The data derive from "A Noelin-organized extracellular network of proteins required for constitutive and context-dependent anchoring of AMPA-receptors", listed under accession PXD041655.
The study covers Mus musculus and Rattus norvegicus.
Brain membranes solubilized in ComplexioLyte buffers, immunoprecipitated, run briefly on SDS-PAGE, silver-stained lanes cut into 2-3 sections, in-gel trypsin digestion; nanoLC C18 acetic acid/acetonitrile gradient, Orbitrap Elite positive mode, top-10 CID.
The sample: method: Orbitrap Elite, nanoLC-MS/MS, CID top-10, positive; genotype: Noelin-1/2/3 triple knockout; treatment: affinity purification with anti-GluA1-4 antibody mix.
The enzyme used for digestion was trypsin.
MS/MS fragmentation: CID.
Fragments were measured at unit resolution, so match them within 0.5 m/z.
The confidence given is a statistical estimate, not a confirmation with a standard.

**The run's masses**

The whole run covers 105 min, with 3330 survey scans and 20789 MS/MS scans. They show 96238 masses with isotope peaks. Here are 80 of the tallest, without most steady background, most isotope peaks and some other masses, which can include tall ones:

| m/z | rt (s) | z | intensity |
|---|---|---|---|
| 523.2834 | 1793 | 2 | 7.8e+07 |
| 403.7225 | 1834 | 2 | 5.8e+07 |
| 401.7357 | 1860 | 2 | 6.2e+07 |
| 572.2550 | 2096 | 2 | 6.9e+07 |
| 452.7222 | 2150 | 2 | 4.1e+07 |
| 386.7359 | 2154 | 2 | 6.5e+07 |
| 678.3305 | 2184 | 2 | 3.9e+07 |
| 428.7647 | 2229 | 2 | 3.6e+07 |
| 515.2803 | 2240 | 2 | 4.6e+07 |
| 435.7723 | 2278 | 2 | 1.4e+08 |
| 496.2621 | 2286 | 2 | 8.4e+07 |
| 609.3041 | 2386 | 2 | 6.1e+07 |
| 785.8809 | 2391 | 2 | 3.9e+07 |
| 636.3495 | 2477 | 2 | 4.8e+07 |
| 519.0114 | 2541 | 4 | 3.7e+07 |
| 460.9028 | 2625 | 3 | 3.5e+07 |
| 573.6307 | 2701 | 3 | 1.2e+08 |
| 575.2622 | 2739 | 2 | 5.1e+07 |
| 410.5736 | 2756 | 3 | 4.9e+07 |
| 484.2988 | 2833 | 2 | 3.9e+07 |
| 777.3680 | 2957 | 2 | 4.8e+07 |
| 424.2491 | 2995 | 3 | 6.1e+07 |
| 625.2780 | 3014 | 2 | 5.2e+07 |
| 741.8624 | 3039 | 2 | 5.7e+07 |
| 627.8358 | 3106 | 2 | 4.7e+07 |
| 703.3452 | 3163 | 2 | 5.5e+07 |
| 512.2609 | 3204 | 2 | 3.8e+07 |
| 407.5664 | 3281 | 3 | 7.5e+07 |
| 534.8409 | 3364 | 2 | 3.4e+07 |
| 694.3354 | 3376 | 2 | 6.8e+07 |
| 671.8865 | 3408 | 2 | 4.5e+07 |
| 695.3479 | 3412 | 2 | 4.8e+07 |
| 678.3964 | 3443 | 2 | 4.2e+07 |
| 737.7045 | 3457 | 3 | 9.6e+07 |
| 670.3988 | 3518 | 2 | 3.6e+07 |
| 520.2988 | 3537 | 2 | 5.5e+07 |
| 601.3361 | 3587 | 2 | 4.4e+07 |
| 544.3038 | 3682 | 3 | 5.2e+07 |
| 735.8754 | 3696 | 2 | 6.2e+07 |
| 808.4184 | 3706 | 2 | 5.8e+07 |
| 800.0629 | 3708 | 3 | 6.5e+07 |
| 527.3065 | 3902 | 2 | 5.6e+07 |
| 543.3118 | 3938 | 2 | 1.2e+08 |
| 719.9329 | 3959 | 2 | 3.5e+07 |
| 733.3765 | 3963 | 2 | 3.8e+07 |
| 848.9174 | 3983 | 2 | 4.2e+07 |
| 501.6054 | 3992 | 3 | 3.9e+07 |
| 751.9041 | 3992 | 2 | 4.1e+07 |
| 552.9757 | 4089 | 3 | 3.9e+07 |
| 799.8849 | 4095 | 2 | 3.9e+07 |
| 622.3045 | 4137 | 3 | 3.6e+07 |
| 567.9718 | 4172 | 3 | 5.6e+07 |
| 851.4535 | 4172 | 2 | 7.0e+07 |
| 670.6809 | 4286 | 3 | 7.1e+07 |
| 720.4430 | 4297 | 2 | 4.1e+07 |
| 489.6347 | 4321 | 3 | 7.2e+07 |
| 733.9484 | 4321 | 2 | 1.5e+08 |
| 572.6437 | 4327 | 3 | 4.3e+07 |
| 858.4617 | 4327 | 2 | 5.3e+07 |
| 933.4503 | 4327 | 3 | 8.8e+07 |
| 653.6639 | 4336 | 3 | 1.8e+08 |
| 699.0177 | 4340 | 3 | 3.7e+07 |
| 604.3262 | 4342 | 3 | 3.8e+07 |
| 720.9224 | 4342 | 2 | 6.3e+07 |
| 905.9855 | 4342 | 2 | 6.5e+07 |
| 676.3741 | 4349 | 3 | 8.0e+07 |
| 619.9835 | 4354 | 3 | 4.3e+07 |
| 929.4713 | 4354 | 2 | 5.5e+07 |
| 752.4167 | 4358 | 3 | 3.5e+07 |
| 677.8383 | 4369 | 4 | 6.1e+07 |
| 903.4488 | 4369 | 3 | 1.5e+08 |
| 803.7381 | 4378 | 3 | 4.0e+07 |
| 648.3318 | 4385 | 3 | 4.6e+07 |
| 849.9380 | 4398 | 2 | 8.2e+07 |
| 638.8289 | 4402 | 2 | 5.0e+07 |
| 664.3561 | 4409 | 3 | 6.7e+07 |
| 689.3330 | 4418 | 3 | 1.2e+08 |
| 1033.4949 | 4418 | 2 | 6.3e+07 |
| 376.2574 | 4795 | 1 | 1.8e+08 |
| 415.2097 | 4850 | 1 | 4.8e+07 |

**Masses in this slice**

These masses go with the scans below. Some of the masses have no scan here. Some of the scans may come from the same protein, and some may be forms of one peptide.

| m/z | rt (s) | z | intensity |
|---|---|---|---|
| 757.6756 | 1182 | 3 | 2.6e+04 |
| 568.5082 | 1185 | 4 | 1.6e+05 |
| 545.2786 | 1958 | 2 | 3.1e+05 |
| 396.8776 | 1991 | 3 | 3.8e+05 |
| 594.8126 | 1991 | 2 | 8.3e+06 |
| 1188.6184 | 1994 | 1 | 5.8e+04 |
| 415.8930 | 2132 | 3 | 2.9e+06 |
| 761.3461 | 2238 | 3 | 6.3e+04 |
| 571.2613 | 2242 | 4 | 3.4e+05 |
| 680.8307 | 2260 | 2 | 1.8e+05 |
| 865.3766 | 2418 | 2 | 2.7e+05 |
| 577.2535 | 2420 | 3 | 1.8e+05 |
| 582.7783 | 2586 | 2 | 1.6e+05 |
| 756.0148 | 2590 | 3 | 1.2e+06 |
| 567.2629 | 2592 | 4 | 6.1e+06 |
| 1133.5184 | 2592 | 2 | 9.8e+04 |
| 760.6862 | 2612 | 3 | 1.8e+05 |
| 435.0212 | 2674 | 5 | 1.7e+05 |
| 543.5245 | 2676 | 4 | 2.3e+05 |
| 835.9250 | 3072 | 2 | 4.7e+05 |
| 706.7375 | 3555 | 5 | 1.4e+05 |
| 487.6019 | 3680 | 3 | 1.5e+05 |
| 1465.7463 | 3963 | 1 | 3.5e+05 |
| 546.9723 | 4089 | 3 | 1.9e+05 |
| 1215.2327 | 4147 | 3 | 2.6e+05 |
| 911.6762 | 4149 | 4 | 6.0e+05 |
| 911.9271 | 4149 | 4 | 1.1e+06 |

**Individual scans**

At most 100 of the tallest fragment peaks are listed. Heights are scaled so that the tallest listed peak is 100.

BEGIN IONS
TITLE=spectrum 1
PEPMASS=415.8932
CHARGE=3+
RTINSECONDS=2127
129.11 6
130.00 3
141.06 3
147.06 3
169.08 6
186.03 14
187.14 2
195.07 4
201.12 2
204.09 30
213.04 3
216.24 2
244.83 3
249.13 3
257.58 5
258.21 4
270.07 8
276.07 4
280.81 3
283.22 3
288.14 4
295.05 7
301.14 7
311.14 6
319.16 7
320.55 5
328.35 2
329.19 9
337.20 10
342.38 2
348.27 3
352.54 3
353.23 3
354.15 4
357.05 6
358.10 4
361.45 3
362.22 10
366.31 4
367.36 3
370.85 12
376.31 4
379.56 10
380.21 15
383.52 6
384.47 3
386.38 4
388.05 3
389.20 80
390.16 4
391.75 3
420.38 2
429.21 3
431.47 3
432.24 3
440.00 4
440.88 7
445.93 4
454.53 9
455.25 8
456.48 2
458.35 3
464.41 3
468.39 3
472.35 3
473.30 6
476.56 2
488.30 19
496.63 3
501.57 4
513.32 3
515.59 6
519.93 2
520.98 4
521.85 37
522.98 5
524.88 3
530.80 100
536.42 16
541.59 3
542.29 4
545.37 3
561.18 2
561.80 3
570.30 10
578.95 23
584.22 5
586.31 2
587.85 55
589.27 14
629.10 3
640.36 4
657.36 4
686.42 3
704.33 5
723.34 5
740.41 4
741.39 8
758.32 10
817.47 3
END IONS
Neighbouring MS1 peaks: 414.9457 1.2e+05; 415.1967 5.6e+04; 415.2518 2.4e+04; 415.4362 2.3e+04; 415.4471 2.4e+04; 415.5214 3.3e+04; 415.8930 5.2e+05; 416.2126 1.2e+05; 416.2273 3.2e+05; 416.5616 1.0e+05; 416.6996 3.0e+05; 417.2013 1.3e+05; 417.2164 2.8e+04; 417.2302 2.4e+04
Ranked matches: {"ANDKLDTVLEK": "99%"}
Fragment assignments: y1 at 147.06, b2 at 186.03, y2 at 276.07, b3 at 301.14, b6++ at 329.19, b7-H2O++ at 370.85, b7++ at 379.56, y3 at 389.20, y3 M+1 at 390.16, y4 at 488.30, y9-H2O++ at 521.85, y9++ at 530.80, b5 at 542.29, y10-H2O++ at 578.95, y10++ at 587.85, y5 at 589.27, b6 at 657.36, y6 at 704.33, b7 at 758.32, y7 at 817.47

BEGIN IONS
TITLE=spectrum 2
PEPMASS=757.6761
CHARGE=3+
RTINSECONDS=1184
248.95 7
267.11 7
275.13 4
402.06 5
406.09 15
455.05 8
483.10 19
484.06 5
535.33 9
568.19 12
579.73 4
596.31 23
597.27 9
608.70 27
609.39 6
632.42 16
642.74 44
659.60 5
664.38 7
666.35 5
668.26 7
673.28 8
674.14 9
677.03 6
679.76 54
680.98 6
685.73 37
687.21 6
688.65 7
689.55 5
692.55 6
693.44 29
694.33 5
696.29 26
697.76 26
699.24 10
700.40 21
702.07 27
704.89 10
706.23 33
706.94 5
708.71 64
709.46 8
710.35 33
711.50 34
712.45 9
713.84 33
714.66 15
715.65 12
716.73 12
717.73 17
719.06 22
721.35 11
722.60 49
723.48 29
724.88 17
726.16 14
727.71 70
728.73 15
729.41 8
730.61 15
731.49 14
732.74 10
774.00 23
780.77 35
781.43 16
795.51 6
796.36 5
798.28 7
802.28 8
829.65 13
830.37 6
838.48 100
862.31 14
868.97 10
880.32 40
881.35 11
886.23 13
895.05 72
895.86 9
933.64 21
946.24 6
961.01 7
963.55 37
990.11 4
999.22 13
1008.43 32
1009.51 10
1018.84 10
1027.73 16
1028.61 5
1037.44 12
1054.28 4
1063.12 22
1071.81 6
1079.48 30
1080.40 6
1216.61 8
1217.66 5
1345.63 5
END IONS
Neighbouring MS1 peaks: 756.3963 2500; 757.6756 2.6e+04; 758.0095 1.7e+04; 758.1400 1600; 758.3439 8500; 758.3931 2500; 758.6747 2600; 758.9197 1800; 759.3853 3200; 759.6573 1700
Ranked matches: no peptide assigned

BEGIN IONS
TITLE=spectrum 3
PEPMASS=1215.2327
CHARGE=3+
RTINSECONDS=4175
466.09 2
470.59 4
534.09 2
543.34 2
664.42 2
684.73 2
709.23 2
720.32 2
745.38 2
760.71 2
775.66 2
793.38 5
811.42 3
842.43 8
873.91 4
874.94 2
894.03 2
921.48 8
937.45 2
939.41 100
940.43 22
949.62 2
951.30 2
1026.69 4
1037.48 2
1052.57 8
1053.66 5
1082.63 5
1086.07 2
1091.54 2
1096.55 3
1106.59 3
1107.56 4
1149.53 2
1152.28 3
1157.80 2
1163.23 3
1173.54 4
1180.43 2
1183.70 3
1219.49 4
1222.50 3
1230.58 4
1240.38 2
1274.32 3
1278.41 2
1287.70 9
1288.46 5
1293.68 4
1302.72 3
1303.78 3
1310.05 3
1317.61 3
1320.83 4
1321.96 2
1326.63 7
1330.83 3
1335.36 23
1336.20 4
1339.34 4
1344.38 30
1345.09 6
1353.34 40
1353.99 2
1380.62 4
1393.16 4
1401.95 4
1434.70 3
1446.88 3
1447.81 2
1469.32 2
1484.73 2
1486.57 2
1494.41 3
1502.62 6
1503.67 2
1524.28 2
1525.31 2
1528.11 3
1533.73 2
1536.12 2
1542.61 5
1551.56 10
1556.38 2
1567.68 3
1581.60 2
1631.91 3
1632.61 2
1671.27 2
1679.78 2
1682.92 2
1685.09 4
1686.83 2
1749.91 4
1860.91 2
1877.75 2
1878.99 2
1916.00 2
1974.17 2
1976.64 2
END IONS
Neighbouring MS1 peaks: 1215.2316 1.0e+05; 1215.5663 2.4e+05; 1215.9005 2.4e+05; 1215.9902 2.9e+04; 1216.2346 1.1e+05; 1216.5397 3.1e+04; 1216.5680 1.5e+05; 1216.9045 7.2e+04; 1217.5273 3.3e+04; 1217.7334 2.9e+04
Ranked matches: {"GHDLSPLASDILTNTSGSMDEGDDYLPPTTPAVEK": "99%"}
Fragment assignments: y8 at 842.43, y16++ at 873.91, y9-H2O at 921.48, y9 at 939.41, y9 M+1 at 940.43, b19++ at 949.62, y10 at 1052.57, y10 M+1 at 1053.66, b11 at 1106.59, b12 at 1219.49, b25-H2O++ at 1287.70, b26-H2O++ or b26-NH3++ at 1344.38, b26++ at 1353.34, b14 at 1434.70, y14 at 1502.62, y14 M+1 at 1503.67, b30++ at 1551.56, y30++ at 1567.68, b17 at 1679.78, y17 at 1877.75

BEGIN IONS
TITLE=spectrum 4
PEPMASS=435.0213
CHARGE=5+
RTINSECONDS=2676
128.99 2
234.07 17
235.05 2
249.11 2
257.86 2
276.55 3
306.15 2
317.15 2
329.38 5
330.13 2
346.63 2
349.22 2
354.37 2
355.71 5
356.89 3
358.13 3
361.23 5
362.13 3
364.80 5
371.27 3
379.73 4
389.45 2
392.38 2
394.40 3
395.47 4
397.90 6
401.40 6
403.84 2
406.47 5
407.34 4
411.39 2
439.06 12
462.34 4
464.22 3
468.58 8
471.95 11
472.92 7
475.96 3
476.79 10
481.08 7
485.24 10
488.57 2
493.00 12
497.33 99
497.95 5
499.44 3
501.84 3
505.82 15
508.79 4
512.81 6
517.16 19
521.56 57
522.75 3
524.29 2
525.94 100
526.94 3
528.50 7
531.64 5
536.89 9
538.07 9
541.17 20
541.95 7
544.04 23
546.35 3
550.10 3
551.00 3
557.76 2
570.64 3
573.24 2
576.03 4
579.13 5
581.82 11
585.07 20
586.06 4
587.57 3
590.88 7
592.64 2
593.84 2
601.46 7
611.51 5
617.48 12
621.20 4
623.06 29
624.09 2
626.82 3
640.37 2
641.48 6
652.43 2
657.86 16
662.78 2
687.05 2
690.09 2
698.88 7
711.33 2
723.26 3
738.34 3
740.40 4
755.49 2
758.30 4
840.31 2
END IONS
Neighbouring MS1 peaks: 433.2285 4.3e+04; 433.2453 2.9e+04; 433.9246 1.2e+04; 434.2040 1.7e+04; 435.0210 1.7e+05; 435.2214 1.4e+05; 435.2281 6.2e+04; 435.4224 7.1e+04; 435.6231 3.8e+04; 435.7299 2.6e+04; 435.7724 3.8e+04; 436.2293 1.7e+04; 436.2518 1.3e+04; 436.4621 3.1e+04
Ranked matches: {"ANDKLDTVLEKSEEHIDSK": "99%"}
Fragment assignments: y2 at 234.07, y3 at 349.22, y11+++ or b12+++ at 439.06, y4 at 462.34, y12+++ at 471.95, b9-H2O++ at 476.79, y13+++ at 505.82, y9++ at 536.89, y14+++ at 544.04, y15+++ at 581.82, y11++ or b12++ at 657.86

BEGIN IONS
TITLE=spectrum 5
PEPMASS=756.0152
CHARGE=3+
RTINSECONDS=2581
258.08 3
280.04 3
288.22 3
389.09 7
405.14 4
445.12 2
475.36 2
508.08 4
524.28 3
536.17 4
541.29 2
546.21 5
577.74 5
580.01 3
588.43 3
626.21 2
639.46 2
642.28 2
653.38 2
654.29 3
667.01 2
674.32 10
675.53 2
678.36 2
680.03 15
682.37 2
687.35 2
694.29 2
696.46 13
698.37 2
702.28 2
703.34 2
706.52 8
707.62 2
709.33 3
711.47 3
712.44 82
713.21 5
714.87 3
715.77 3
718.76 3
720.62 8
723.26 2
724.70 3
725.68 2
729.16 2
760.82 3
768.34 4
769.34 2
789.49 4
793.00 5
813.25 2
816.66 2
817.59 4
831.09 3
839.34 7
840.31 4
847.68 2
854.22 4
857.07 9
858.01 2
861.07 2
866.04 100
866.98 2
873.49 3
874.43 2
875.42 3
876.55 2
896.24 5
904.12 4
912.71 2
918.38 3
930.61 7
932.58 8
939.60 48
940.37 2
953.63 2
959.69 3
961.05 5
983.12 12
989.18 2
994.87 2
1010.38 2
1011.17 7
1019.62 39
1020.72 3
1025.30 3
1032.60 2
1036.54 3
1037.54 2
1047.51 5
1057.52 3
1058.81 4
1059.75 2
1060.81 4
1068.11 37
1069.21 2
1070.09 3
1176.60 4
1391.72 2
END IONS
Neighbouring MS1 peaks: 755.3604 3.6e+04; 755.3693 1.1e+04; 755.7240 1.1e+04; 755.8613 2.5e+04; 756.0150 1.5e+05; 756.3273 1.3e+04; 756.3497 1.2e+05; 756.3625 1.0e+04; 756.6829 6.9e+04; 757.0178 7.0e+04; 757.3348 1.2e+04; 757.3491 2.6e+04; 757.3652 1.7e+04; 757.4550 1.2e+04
Ranked matches: {"MPC[Carbamidomethyl]FPIESKEEEDKAEQAK": "99%"}
Fragment assignments: b3 at 389.09, y9++ at 524.28, b4 at 536.17, y5 at 546.21, y6 at 674.32, y17+++ at 680.03, y12++ at 696.46, y18+++ at 712.44, y13++ at 760.82, y7 at 789.49, y15-H2O++ at 857.07, y15++ at 866.04, b7 at 875.42, y8 at 918.38, y16++ at 939.60, y17++ at 1019.62, y9 at 1047.51, y18++ at 1068.11, y10 at 1176.60, y12 at 1391.72

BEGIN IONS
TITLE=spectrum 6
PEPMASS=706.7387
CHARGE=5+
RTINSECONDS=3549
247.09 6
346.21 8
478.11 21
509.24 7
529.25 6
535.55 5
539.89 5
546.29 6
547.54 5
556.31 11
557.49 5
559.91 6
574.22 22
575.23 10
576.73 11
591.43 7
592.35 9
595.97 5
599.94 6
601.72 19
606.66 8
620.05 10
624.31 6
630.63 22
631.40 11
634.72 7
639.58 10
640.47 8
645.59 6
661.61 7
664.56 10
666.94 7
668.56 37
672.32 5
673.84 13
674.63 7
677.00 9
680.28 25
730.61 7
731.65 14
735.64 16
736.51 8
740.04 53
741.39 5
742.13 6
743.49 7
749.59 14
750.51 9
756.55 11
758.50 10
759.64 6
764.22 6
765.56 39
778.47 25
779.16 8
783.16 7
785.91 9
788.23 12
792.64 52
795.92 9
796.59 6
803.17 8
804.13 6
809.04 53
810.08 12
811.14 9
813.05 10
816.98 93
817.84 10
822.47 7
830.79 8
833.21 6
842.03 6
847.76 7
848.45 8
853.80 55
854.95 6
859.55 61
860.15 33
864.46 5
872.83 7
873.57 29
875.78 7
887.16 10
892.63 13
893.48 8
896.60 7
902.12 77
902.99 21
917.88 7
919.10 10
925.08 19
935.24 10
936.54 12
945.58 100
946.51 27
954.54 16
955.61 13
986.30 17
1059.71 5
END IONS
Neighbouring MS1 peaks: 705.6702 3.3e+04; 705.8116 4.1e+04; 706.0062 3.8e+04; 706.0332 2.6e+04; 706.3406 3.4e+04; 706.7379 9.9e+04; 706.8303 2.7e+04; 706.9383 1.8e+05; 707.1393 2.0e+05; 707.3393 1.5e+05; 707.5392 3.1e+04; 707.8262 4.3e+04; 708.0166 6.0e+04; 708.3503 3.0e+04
Ranked matches: {"YTVPLPSPVQDSENLSGESGSFYEGTDDKVRR": "99%"}
Fragment assignments: b2-H2O at 247.09, b3-H2O at 346.21, b5-H2O at 556.31, b5-H2O M+1 at 557.49, b5 at 574.22, b5 M+1 at 575.23, y16+++ at 601.72, y10++ at 620.05, y18+++ at 668.56, y20+++ at 749.59, b7 at 758.50, b7 M+1 at 759.64, y13++ at 765.56, y21+++ at 778.47, y14++ at 809.04, y22+++ at 816.98, y23+++ at 859.55, y15++ at 873.57, y16++ at 902.12, y25+++ at 925.08, b9-H2O or y17-H2O++ at 936.54, y17++ at 945.58, b9 at 954.54, y27+++ at 986.30

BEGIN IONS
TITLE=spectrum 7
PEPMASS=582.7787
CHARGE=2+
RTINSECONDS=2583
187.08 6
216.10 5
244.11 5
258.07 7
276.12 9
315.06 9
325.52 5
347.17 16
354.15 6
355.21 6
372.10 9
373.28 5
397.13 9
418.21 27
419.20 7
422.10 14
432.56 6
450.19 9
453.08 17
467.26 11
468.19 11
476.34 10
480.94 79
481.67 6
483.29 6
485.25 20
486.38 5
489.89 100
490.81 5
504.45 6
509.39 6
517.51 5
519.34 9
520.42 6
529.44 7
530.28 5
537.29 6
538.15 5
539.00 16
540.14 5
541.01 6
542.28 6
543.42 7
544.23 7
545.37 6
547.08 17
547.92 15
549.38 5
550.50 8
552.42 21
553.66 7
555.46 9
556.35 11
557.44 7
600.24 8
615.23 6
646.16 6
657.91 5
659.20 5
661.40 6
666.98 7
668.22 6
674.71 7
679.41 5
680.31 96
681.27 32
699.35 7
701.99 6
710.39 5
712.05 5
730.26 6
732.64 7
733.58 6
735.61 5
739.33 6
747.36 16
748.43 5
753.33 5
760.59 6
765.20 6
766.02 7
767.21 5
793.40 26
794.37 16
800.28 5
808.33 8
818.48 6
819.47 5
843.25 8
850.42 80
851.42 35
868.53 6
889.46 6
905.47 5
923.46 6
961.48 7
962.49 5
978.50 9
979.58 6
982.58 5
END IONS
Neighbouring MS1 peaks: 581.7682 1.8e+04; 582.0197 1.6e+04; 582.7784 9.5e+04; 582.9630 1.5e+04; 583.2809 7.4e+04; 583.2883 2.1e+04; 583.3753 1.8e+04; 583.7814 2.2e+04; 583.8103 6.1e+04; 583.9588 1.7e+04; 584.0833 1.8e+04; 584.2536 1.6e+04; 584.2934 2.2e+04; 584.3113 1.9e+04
Ranked matches: {"ADQGLDFAAT[Formyl]K": "90%"}
Fragment assignments: b2 at 187.08, y2 at 276.12, b3 at 315.06, y3 at 347.17, b4-H2O at 354.15, b4 at 372.10, y7++ at 397.13, y4 at 418.21, y4 M+1 at 419.20, b5-H2O at 467.26, b5-NH3 at 468.19, y9-H2O++ at 480.94, b5 at 485.25, b5 M+1 at 486.38, y9++ at 489.89, b6 at 600.24, y6 at 680.31, y6 M+1 at 681.27, b7-NH3 at 730.26, b7 at 747.36, b7 M+1 at 748.43, y7 at 793.40, y7 M+1 at 794.37, y8 at 850.42, y8 M+1 at 851.42, b9 at 889.46, y9-NH3 at 961.48, y9-NH3 M+1 at 962.49, y9 at 978.50, y9 M+1 at 979.58

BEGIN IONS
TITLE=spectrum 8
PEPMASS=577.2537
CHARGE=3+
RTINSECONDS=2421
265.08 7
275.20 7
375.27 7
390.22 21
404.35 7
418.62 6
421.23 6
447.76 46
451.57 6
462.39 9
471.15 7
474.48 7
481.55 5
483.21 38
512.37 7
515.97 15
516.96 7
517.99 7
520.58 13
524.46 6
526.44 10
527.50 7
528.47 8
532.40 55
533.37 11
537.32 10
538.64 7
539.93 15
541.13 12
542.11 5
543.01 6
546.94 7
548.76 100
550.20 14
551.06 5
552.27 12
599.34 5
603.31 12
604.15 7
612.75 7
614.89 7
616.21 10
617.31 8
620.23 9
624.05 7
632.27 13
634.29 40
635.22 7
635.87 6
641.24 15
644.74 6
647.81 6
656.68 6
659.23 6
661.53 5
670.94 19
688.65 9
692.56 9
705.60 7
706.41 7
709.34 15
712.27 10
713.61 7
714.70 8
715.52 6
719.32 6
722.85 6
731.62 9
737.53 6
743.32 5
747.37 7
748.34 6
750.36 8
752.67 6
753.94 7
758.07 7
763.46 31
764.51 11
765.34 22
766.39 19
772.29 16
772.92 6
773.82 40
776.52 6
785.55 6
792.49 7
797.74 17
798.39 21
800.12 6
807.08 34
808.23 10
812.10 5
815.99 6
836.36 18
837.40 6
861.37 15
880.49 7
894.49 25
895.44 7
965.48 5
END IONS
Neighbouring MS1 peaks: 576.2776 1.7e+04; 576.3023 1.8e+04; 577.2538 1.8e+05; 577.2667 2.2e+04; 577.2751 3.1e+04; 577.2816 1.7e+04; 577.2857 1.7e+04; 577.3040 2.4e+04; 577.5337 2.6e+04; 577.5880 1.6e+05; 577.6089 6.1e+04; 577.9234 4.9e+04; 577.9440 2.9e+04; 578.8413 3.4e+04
Ranked matches: {"VSDFGQMASGM[Oxidation]NVDAGK": "99%"}
Fragment assignments: y3 at 275.20, y4 at 390.22, y9++ at 447.76, b9++ at 462.39, y10++ at 483.21, y11-H2O++ at 539.93, y11++ at 548.76, y6 at 603.31, b6-H2O at 616.21, b6 at 634.29, b6 M+1 at 635.22, y13++ at 641.24, b13++ at 670.94, y14++ at 714.70, b7-H2O at 747.37, y7 at 750.36, y15-H2O++ or b15++ at 763.46, b7 at 765.34, y15++ at 772.29, b8 at 836.36, b8 M+1 at 837.40, y9 at 894.49, y9 M+1 at 895.44, y10 at 965.48

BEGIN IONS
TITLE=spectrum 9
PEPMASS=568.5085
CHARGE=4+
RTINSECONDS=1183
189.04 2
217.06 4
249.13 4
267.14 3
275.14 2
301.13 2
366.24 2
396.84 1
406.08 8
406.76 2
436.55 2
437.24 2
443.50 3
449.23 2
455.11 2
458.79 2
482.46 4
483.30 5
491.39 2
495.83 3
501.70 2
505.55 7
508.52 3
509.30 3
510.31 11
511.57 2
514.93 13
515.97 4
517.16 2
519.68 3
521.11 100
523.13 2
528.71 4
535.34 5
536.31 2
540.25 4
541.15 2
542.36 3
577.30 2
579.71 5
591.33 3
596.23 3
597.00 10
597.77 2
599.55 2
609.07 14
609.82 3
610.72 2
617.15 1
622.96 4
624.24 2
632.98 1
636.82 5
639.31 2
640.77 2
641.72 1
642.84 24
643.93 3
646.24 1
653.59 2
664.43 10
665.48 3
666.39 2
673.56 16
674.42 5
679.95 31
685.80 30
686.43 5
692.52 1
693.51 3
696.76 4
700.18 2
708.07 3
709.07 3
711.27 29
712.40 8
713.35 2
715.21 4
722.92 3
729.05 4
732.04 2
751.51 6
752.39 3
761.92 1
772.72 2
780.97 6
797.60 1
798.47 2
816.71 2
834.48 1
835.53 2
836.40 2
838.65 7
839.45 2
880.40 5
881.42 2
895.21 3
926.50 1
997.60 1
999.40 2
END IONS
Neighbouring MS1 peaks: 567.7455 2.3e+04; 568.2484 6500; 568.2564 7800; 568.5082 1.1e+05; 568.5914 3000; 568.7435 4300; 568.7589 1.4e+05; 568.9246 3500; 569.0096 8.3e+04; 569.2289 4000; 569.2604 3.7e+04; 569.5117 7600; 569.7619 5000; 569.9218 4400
Ranked matches: none found

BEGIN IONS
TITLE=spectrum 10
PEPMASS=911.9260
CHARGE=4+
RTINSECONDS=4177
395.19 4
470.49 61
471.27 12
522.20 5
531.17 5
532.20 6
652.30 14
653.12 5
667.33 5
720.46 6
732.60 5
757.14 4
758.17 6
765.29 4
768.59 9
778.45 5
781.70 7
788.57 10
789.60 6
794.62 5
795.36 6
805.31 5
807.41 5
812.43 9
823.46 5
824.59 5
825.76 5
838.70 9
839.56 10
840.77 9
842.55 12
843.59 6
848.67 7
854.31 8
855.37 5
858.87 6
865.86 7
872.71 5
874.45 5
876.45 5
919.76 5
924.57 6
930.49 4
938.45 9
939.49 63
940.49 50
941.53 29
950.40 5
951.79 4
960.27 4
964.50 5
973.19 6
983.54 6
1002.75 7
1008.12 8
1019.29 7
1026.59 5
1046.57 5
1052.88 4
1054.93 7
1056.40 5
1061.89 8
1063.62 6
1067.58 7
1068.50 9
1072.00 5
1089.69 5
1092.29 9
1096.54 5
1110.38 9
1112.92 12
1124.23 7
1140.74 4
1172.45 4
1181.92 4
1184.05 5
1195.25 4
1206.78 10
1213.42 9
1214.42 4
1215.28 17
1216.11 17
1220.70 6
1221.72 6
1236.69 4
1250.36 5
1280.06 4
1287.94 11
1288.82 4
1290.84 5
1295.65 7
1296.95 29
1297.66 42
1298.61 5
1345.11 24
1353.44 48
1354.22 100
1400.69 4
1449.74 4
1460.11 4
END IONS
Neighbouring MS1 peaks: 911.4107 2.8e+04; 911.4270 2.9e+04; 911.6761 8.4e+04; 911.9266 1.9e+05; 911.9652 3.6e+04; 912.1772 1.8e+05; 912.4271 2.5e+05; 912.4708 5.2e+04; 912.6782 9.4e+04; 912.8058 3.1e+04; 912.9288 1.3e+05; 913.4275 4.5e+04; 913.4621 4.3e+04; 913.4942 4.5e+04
Ranked matches: {"GHDLSPLASDILTN[Deamidated]TSGSMDEGDDYLPPTTPAVEK": "55%", "GHDLSPLASDILTNTSGSMDEGDDYLPPTTPAVEK via the M+1 peak": "15%", "none of these": "30%"}
The extra dalton could be deamidation or an isotope peak.
Fragment assignments for the leading candidate: y9++ at 470.49, b7 at 720.46, b16++ at 812.43, y8 at 842.55, y8 M+1 at 843.59, y9 or y17++ at 939.49, b24-H2O++ at 1206.78, y23++ at 1213.42, b25++ at 1296.95, b26++ at 1353.44

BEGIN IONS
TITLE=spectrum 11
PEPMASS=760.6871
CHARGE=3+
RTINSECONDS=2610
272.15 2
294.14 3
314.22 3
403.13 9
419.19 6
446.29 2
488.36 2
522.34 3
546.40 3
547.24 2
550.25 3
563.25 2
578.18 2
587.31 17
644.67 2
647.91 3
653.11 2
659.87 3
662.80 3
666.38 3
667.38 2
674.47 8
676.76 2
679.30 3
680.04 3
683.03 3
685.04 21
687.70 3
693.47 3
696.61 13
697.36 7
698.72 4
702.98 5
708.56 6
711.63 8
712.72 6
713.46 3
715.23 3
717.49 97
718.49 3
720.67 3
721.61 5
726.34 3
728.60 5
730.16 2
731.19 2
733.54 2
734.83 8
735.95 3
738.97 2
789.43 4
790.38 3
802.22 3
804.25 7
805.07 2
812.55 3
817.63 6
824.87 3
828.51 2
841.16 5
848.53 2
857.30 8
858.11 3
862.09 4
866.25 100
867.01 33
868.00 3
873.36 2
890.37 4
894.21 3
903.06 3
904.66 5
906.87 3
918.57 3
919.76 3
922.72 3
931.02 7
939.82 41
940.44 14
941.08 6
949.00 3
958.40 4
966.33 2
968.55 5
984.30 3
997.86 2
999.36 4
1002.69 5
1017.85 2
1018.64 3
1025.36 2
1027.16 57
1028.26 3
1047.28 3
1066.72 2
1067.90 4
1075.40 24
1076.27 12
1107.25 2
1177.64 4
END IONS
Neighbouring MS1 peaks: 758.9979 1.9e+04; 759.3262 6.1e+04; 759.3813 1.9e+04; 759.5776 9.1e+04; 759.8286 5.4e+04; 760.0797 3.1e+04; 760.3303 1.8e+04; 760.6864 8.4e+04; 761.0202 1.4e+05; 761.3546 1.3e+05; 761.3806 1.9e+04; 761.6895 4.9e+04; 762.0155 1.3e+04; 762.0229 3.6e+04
Relative to scan 5, this peptide measures about 14.02 Da heavier. Recurring here: scan 5's y5, y6, y7, y8, y12++, y15++ and y16++. Moved by the same mass, divided by the ion's charge: scan 5's b3 to 403.13, b4 to 550.25, y17+++ to 685.04, y18++ to 1075.40, y18+++ to 717.49.
Ranked matches: {"MPC[Propionamide]FPIESKEEEDKAEQAK": "70%", "none of these": "30%"}
Fragment assignments: b3 at 403.13, y5 at 546.40, b4 at 550.25, y6 at 674.47, y17+++ at 685.04, y12++ at 696.61, y18+++ at 717.49, y7 at 789.43, y15++ at 866.25, y8 at 918.57, y16++ at 939.82, y18++ at 1075.40

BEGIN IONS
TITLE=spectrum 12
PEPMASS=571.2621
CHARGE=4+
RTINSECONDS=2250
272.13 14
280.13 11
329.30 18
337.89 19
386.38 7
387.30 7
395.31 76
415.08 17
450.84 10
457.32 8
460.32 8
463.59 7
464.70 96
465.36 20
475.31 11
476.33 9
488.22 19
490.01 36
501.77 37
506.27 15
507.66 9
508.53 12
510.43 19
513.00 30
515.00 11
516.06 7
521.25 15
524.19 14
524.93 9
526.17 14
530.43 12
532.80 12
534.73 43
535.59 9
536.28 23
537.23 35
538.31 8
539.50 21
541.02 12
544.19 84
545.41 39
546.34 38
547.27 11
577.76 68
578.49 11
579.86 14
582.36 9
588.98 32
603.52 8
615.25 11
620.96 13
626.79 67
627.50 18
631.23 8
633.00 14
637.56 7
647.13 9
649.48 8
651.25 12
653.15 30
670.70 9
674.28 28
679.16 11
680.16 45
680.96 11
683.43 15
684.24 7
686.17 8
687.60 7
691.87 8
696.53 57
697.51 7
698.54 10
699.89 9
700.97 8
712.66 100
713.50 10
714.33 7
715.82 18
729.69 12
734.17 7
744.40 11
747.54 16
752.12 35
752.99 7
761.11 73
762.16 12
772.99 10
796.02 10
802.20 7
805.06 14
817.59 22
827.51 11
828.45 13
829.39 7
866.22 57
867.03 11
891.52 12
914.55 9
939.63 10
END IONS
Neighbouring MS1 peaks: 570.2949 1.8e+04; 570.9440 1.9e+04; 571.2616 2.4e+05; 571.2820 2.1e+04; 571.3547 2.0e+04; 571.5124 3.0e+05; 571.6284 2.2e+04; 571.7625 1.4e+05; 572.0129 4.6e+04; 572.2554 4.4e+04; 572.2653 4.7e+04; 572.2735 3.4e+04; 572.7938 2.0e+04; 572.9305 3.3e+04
Relative to scan 5, this peptide measures about 16.00 Da heavier. Shared peaks include that scan's y12++, y13++, y15++, y16++ and y17+++. Shifted by that mass: scan 5's b7 to 891.52.
Ranked matches: {"M[Oxidation]PC[Carbamidomethyl]FPIESKEEEDKAEQAK": "99%"}
Fragment assignments: y7++ at 395.31, y4-H2O at 457.32, y12+++ at 464.70, y4 at 475.31, y9++ or a4 at 524.19, y15+++ at 577.76, y10++ at 588.98, y16+++ at 626.79, b5-H2O at 631.23, y11++ at 653.15, y17+++ at 680.16, y12++ at 696.53, y18+++ or b18+++ at 712.66, b12++ at 747.54, y13++ at 761.11, b13++ at 805.06, y14++ at 817.59, y15++ at 866.22, b7 at 891.52, y16++ at 939.63

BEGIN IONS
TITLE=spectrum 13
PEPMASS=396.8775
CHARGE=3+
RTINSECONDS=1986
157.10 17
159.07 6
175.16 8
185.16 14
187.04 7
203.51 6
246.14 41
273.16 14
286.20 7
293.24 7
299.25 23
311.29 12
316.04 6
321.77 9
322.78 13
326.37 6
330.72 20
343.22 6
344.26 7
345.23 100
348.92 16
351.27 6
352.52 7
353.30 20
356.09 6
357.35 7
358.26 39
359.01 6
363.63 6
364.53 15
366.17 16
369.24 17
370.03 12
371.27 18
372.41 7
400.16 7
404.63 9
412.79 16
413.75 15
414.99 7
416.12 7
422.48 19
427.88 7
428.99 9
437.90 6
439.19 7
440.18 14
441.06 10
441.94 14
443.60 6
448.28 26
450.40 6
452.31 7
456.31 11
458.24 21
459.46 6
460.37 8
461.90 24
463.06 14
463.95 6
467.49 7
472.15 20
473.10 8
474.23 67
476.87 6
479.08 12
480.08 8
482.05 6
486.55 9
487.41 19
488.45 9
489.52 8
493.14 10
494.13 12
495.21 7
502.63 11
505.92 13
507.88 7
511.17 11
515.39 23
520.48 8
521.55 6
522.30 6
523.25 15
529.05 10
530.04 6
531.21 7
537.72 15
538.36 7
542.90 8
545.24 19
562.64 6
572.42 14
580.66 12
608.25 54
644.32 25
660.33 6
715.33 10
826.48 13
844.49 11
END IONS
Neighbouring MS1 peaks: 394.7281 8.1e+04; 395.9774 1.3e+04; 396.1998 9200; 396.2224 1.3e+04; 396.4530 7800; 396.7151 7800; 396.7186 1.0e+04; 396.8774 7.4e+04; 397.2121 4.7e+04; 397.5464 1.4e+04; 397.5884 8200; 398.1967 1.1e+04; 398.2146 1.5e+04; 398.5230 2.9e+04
Ranked matches: {"LASVSADAEVAR": "99%"}
Fragment assignments: a2 or y1-H2O at 157.10, y1 at 175.16, b2 at 185.16, y2 at 246.14, y5++ at 273.16, b7++ at 322.78, y6++ at 330.72, y3 at 345.23, b8++ at 358.26, y7++ at 366.17, b4 at 371.27, b5 at 458.24, b10++ at 472.15, y4 at 474.23, y11++ at 538.36, y5 at 545.24, b7 at 644.32, y6 at 660.33, b8 at 715.33

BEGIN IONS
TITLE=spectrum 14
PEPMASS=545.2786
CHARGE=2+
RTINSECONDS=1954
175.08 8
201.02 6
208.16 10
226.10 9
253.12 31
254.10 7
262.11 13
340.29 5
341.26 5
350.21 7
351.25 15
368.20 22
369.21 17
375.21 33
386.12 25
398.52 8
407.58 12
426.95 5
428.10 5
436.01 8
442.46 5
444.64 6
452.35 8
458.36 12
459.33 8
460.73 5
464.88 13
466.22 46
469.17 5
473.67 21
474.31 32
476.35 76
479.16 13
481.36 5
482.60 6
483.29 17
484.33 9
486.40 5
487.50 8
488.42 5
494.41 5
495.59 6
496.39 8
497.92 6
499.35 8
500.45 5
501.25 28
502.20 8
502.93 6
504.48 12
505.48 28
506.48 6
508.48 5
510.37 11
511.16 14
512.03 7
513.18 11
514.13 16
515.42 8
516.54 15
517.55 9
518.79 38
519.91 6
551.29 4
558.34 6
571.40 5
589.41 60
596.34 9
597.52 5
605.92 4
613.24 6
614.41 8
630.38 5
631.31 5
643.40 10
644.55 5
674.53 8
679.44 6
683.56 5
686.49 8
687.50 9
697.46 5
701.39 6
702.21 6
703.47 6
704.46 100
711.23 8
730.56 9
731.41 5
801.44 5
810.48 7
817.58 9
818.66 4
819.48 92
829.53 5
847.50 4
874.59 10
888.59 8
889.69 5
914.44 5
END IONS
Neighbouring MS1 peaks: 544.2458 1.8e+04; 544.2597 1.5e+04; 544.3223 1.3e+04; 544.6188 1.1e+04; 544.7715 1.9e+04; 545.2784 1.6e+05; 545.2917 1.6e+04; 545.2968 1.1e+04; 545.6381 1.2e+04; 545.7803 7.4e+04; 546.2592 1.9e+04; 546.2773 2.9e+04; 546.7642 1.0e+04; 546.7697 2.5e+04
Ranked matches: {"[Formyl]-NKDDLTLSR": "85%", "none of these": "15%"}
Fragment assignments: y1 at 175.08, b2-H2O at 253.12, y2 at 262.11, b3-H2O at 368.20, y3 at 375.21, b3 at 386.12, y4-H2O or b8++ at 458.36, y8++ at 474.31, y4 at 476.35, b4-H2O at 483.29, b4 at 501.25, b4 M+1 at 502.20, y5-H2O at 571.40, y5 at 589.41, b5-H2O at 596.34, b5 at 614.41, b6-H2O at 697.46, y6 at 704.46, y7-H2O at 801.44, b7-H2O at 810.48, y7 at 819.48

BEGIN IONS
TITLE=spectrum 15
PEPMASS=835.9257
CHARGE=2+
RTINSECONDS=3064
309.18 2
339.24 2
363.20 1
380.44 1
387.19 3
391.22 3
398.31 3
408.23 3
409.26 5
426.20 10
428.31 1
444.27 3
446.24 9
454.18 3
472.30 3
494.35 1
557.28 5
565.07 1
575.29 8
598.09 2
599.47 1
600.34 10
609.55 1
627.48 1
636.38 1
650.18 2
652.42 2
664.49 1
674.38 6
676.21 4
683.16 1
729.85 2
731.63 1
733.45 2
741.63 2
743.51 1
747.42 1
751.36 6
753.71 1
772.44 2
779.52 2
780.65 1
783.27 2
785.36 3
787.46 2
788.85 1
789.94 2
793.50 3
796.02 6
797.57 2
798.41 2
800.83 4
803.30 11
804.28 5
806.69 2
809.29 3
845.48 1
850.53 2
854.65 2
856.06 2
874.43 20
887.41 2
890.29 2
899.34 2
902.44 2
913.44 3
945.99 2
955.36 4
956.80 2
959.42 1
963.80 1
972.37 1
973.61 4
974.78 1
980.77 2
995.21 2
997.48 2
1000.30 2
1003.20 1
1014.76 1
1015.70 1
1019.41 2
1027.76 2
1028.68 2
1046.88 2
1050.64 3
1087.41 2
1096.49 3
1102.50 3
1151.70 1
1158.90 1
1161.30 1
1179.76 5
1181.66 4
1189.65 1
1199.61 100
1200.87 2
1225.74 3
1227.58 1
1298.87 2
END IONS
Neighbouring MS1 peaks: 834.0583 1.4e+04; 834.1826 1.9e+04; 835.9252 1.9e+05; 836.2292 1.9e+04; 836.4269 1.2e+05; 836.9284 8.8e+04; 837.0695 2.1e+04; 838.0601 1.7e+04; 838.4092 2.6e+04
Ranked matches: {"[Formyl]-GLSSVPEVAEVEPTTK": "35%", "GLSS[Formyl]VPEVAEVEPTTK": "25%", "GLS[Formyl]SVPEVAEVEPTTK": "25%"}
Localization is not certain.
Fragment assignments for the leading candidate: a5 at 444.27, y4 at 446.24, b5-H2O at 454.18, b5 at 472.30, y5-H2O at 557.28, y5 at 575.29, y11++ at 600.34, y6 at 674.38, b8-H2O at 779.52, b8-H2O M+1 at 780.65, y7-H2O at 785.36, y15++ at 793.50, y7 at 803.30, y7 M+1 at 804.28, y8 at 874.43, y9 at 973.61, y9 M+1 at 974.78, b10 at 997.48, b11 at 1096.49, y10 at 1102.50, y11-H2O at 1181.66, y11 at 1199.61, b12 at 1225.74

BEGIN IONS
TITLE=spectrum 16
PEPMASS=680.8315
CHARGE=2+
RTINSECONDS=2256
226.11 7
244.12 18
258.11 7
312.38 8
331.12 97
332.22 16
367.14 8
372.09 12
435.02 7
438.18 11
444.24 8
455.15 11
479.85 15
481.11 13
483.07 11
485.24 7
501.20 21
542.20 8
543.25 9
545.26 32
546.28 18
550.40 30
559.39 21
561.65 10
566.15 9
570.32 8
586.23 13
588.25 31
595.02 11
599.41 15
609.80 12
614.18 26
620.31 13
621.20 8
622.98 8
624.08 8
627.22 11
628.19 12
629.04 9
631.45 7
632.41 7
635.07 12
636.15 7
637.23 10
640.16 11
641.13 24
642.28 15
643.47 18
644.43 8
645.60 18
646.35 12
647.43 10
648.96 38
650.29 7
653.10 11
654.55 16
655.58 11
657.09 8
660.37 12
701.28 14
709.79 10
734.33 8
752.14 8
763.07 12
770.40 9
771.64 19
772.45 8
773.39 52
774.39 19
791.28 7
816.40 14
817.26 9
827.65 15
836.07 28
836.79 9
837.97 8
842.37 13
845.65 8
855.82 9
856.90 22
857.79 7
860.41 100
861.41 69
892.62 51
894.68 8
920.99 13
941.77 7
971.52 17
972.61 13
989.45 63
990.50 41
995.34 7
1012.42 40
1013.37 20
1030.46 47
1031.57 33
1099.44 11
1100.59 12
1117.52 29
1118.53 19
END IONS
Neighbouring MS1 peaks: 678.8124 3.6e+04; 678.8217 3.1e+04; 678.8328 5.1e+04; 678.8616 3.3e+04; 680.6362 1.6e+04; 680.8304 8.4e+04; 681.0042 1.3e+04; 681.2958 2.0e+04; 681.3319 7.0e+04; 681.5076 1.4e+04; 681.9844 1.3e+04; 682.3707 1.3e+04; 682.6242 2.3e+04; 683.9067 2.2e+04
Ranked matches: {"[Formyl]-GSAQESLDTISPK": "65%", "GS[Formyl]AQESLDTISPK": "25%"}
Localization is not certain.
Fragment assignments for the leading candidate: y2 or b3 at 244.12, y3 at 331.12, b4 at 372.09, y4 at 444.24, b5-H2O at 483.07, b5 at 501.20, y5 at 545.26, y10++ at 559.39, b6 at 588.25, y6 at 660.37, b7 at 701.28, y7 at 773.39, y7 M+1 at 774.39, y8-H2O at 842.37, y8 at 860.41, y8 M+1 at 861.41, y9 at 989.45, y9 M+1 at 990.50, b10-H2O at 1012.42, b10 at 1030.46, b10 M+1 at 1031.57, b11-H2O at 1099.44, y10 at 1117.52, y10 M+1 at 1118.53

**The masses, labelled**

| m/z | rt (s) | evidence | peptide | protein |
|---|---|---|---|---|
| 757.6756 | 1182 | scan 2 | unknown | - |
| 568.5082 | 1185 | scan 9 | unknown | - |
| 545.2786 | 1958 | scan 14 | [Formyl]-NKDDLTLSR | Map2 |
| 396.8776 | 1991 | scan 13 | LASVSADAEVAR | Map2 |
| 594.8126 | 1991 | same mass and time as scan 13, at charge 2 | LASVSADAEVAR | Map2 |
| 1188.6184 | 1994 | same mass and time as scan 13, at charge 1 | LASVSADAEVAR | Map2 |
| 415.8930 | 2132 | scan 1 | ANDKLDTVLEK | Map2 |
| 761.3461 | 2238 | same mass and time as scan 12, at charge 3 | M[Oxidation]PC[Carbamidomethyl]FPIESKEEEDKAEQAK | Map2 |
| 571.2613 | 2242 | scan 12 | M[Oxidation]PC[Carbamidomethyl]FPIESKEEEDKAEQAK | Map2 |
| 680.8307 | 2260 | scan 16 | [Formyl]-GSAQESLDTISPK (site uncertain) | Map2 |
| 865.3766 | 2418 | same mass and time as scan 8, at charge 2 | VSDFGQMASGM[Oxidation]NVDAGK | Map2 |
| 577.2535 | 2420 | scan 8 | VSDFGQMASGM[Oxidation]NVDAGK | Map2 |
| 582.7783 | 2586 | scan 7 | ADQGLDFAAT[Formyl]K | Map2 |
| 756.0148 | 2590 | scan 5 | MPC[Carbamidomethyl]FPIESKEEEDKAEQAK | Map2 |
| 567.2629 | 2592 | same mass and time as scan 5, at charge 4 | MPC[Carbamidomethyl]FPIESKEEEDKAEQAK | Map2 |
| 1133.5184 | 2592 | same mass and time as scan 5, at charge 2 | MPC[Carbamidomethyl]FPIESKEEEDKAEQAK | Map2 |
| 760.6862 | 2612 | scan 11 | MPC[Propionamide]FPIESKEEEDKAEQAK (uncertain) | Map2, if the peptide is right |
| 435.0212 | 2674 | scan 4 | ANDKLDTVLEKSEEHIDSK | Map2 |
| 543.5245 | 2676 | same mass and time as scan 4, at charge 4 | ANDKLDTVLEKSEEHIDSK | Map2 |
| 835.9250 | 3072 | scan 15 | [Formyl]-GLSSVPEVAEVEPTTK (site uncertain) | Map2 |
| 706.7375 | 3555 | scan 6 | YTVPLPSPVQDSENLSGESGSFYEGTDDKVRR | Map2 |
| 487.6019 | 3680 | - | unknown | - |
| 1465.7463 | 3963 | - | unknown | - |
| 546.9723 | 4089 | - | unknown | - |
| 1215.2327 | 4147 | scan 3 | GHDLSPLASDILTNTSGSMDEGDDYLPPTTPAVEK | Map2 |
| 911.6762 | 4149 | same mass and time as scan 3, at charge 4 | GHDLSPLASDILTNTSGSMDEGDDYLPPTTPAVEK | Map2 |
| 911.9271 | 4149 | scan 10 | GHDLSPLASDILTN[Deamidated]TSGSMDEGDDYLPPTTPAVEK (uncertain) | Map2, if the peptide is right |

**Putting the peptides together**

- Scans 1, 3, 4, 5, 6, 7, 8, 12, 13, 14, 15 and 16: 11 peptides of Microtubule-associated protein 2 (Map2, P20357). These scans cover residues 598-610, 678-686, 722-775, 821-832, 877-908, 958-976, 1020-1046 and 1056-1072 of its 1828 residues. Scans 10 and 11 may belong here too.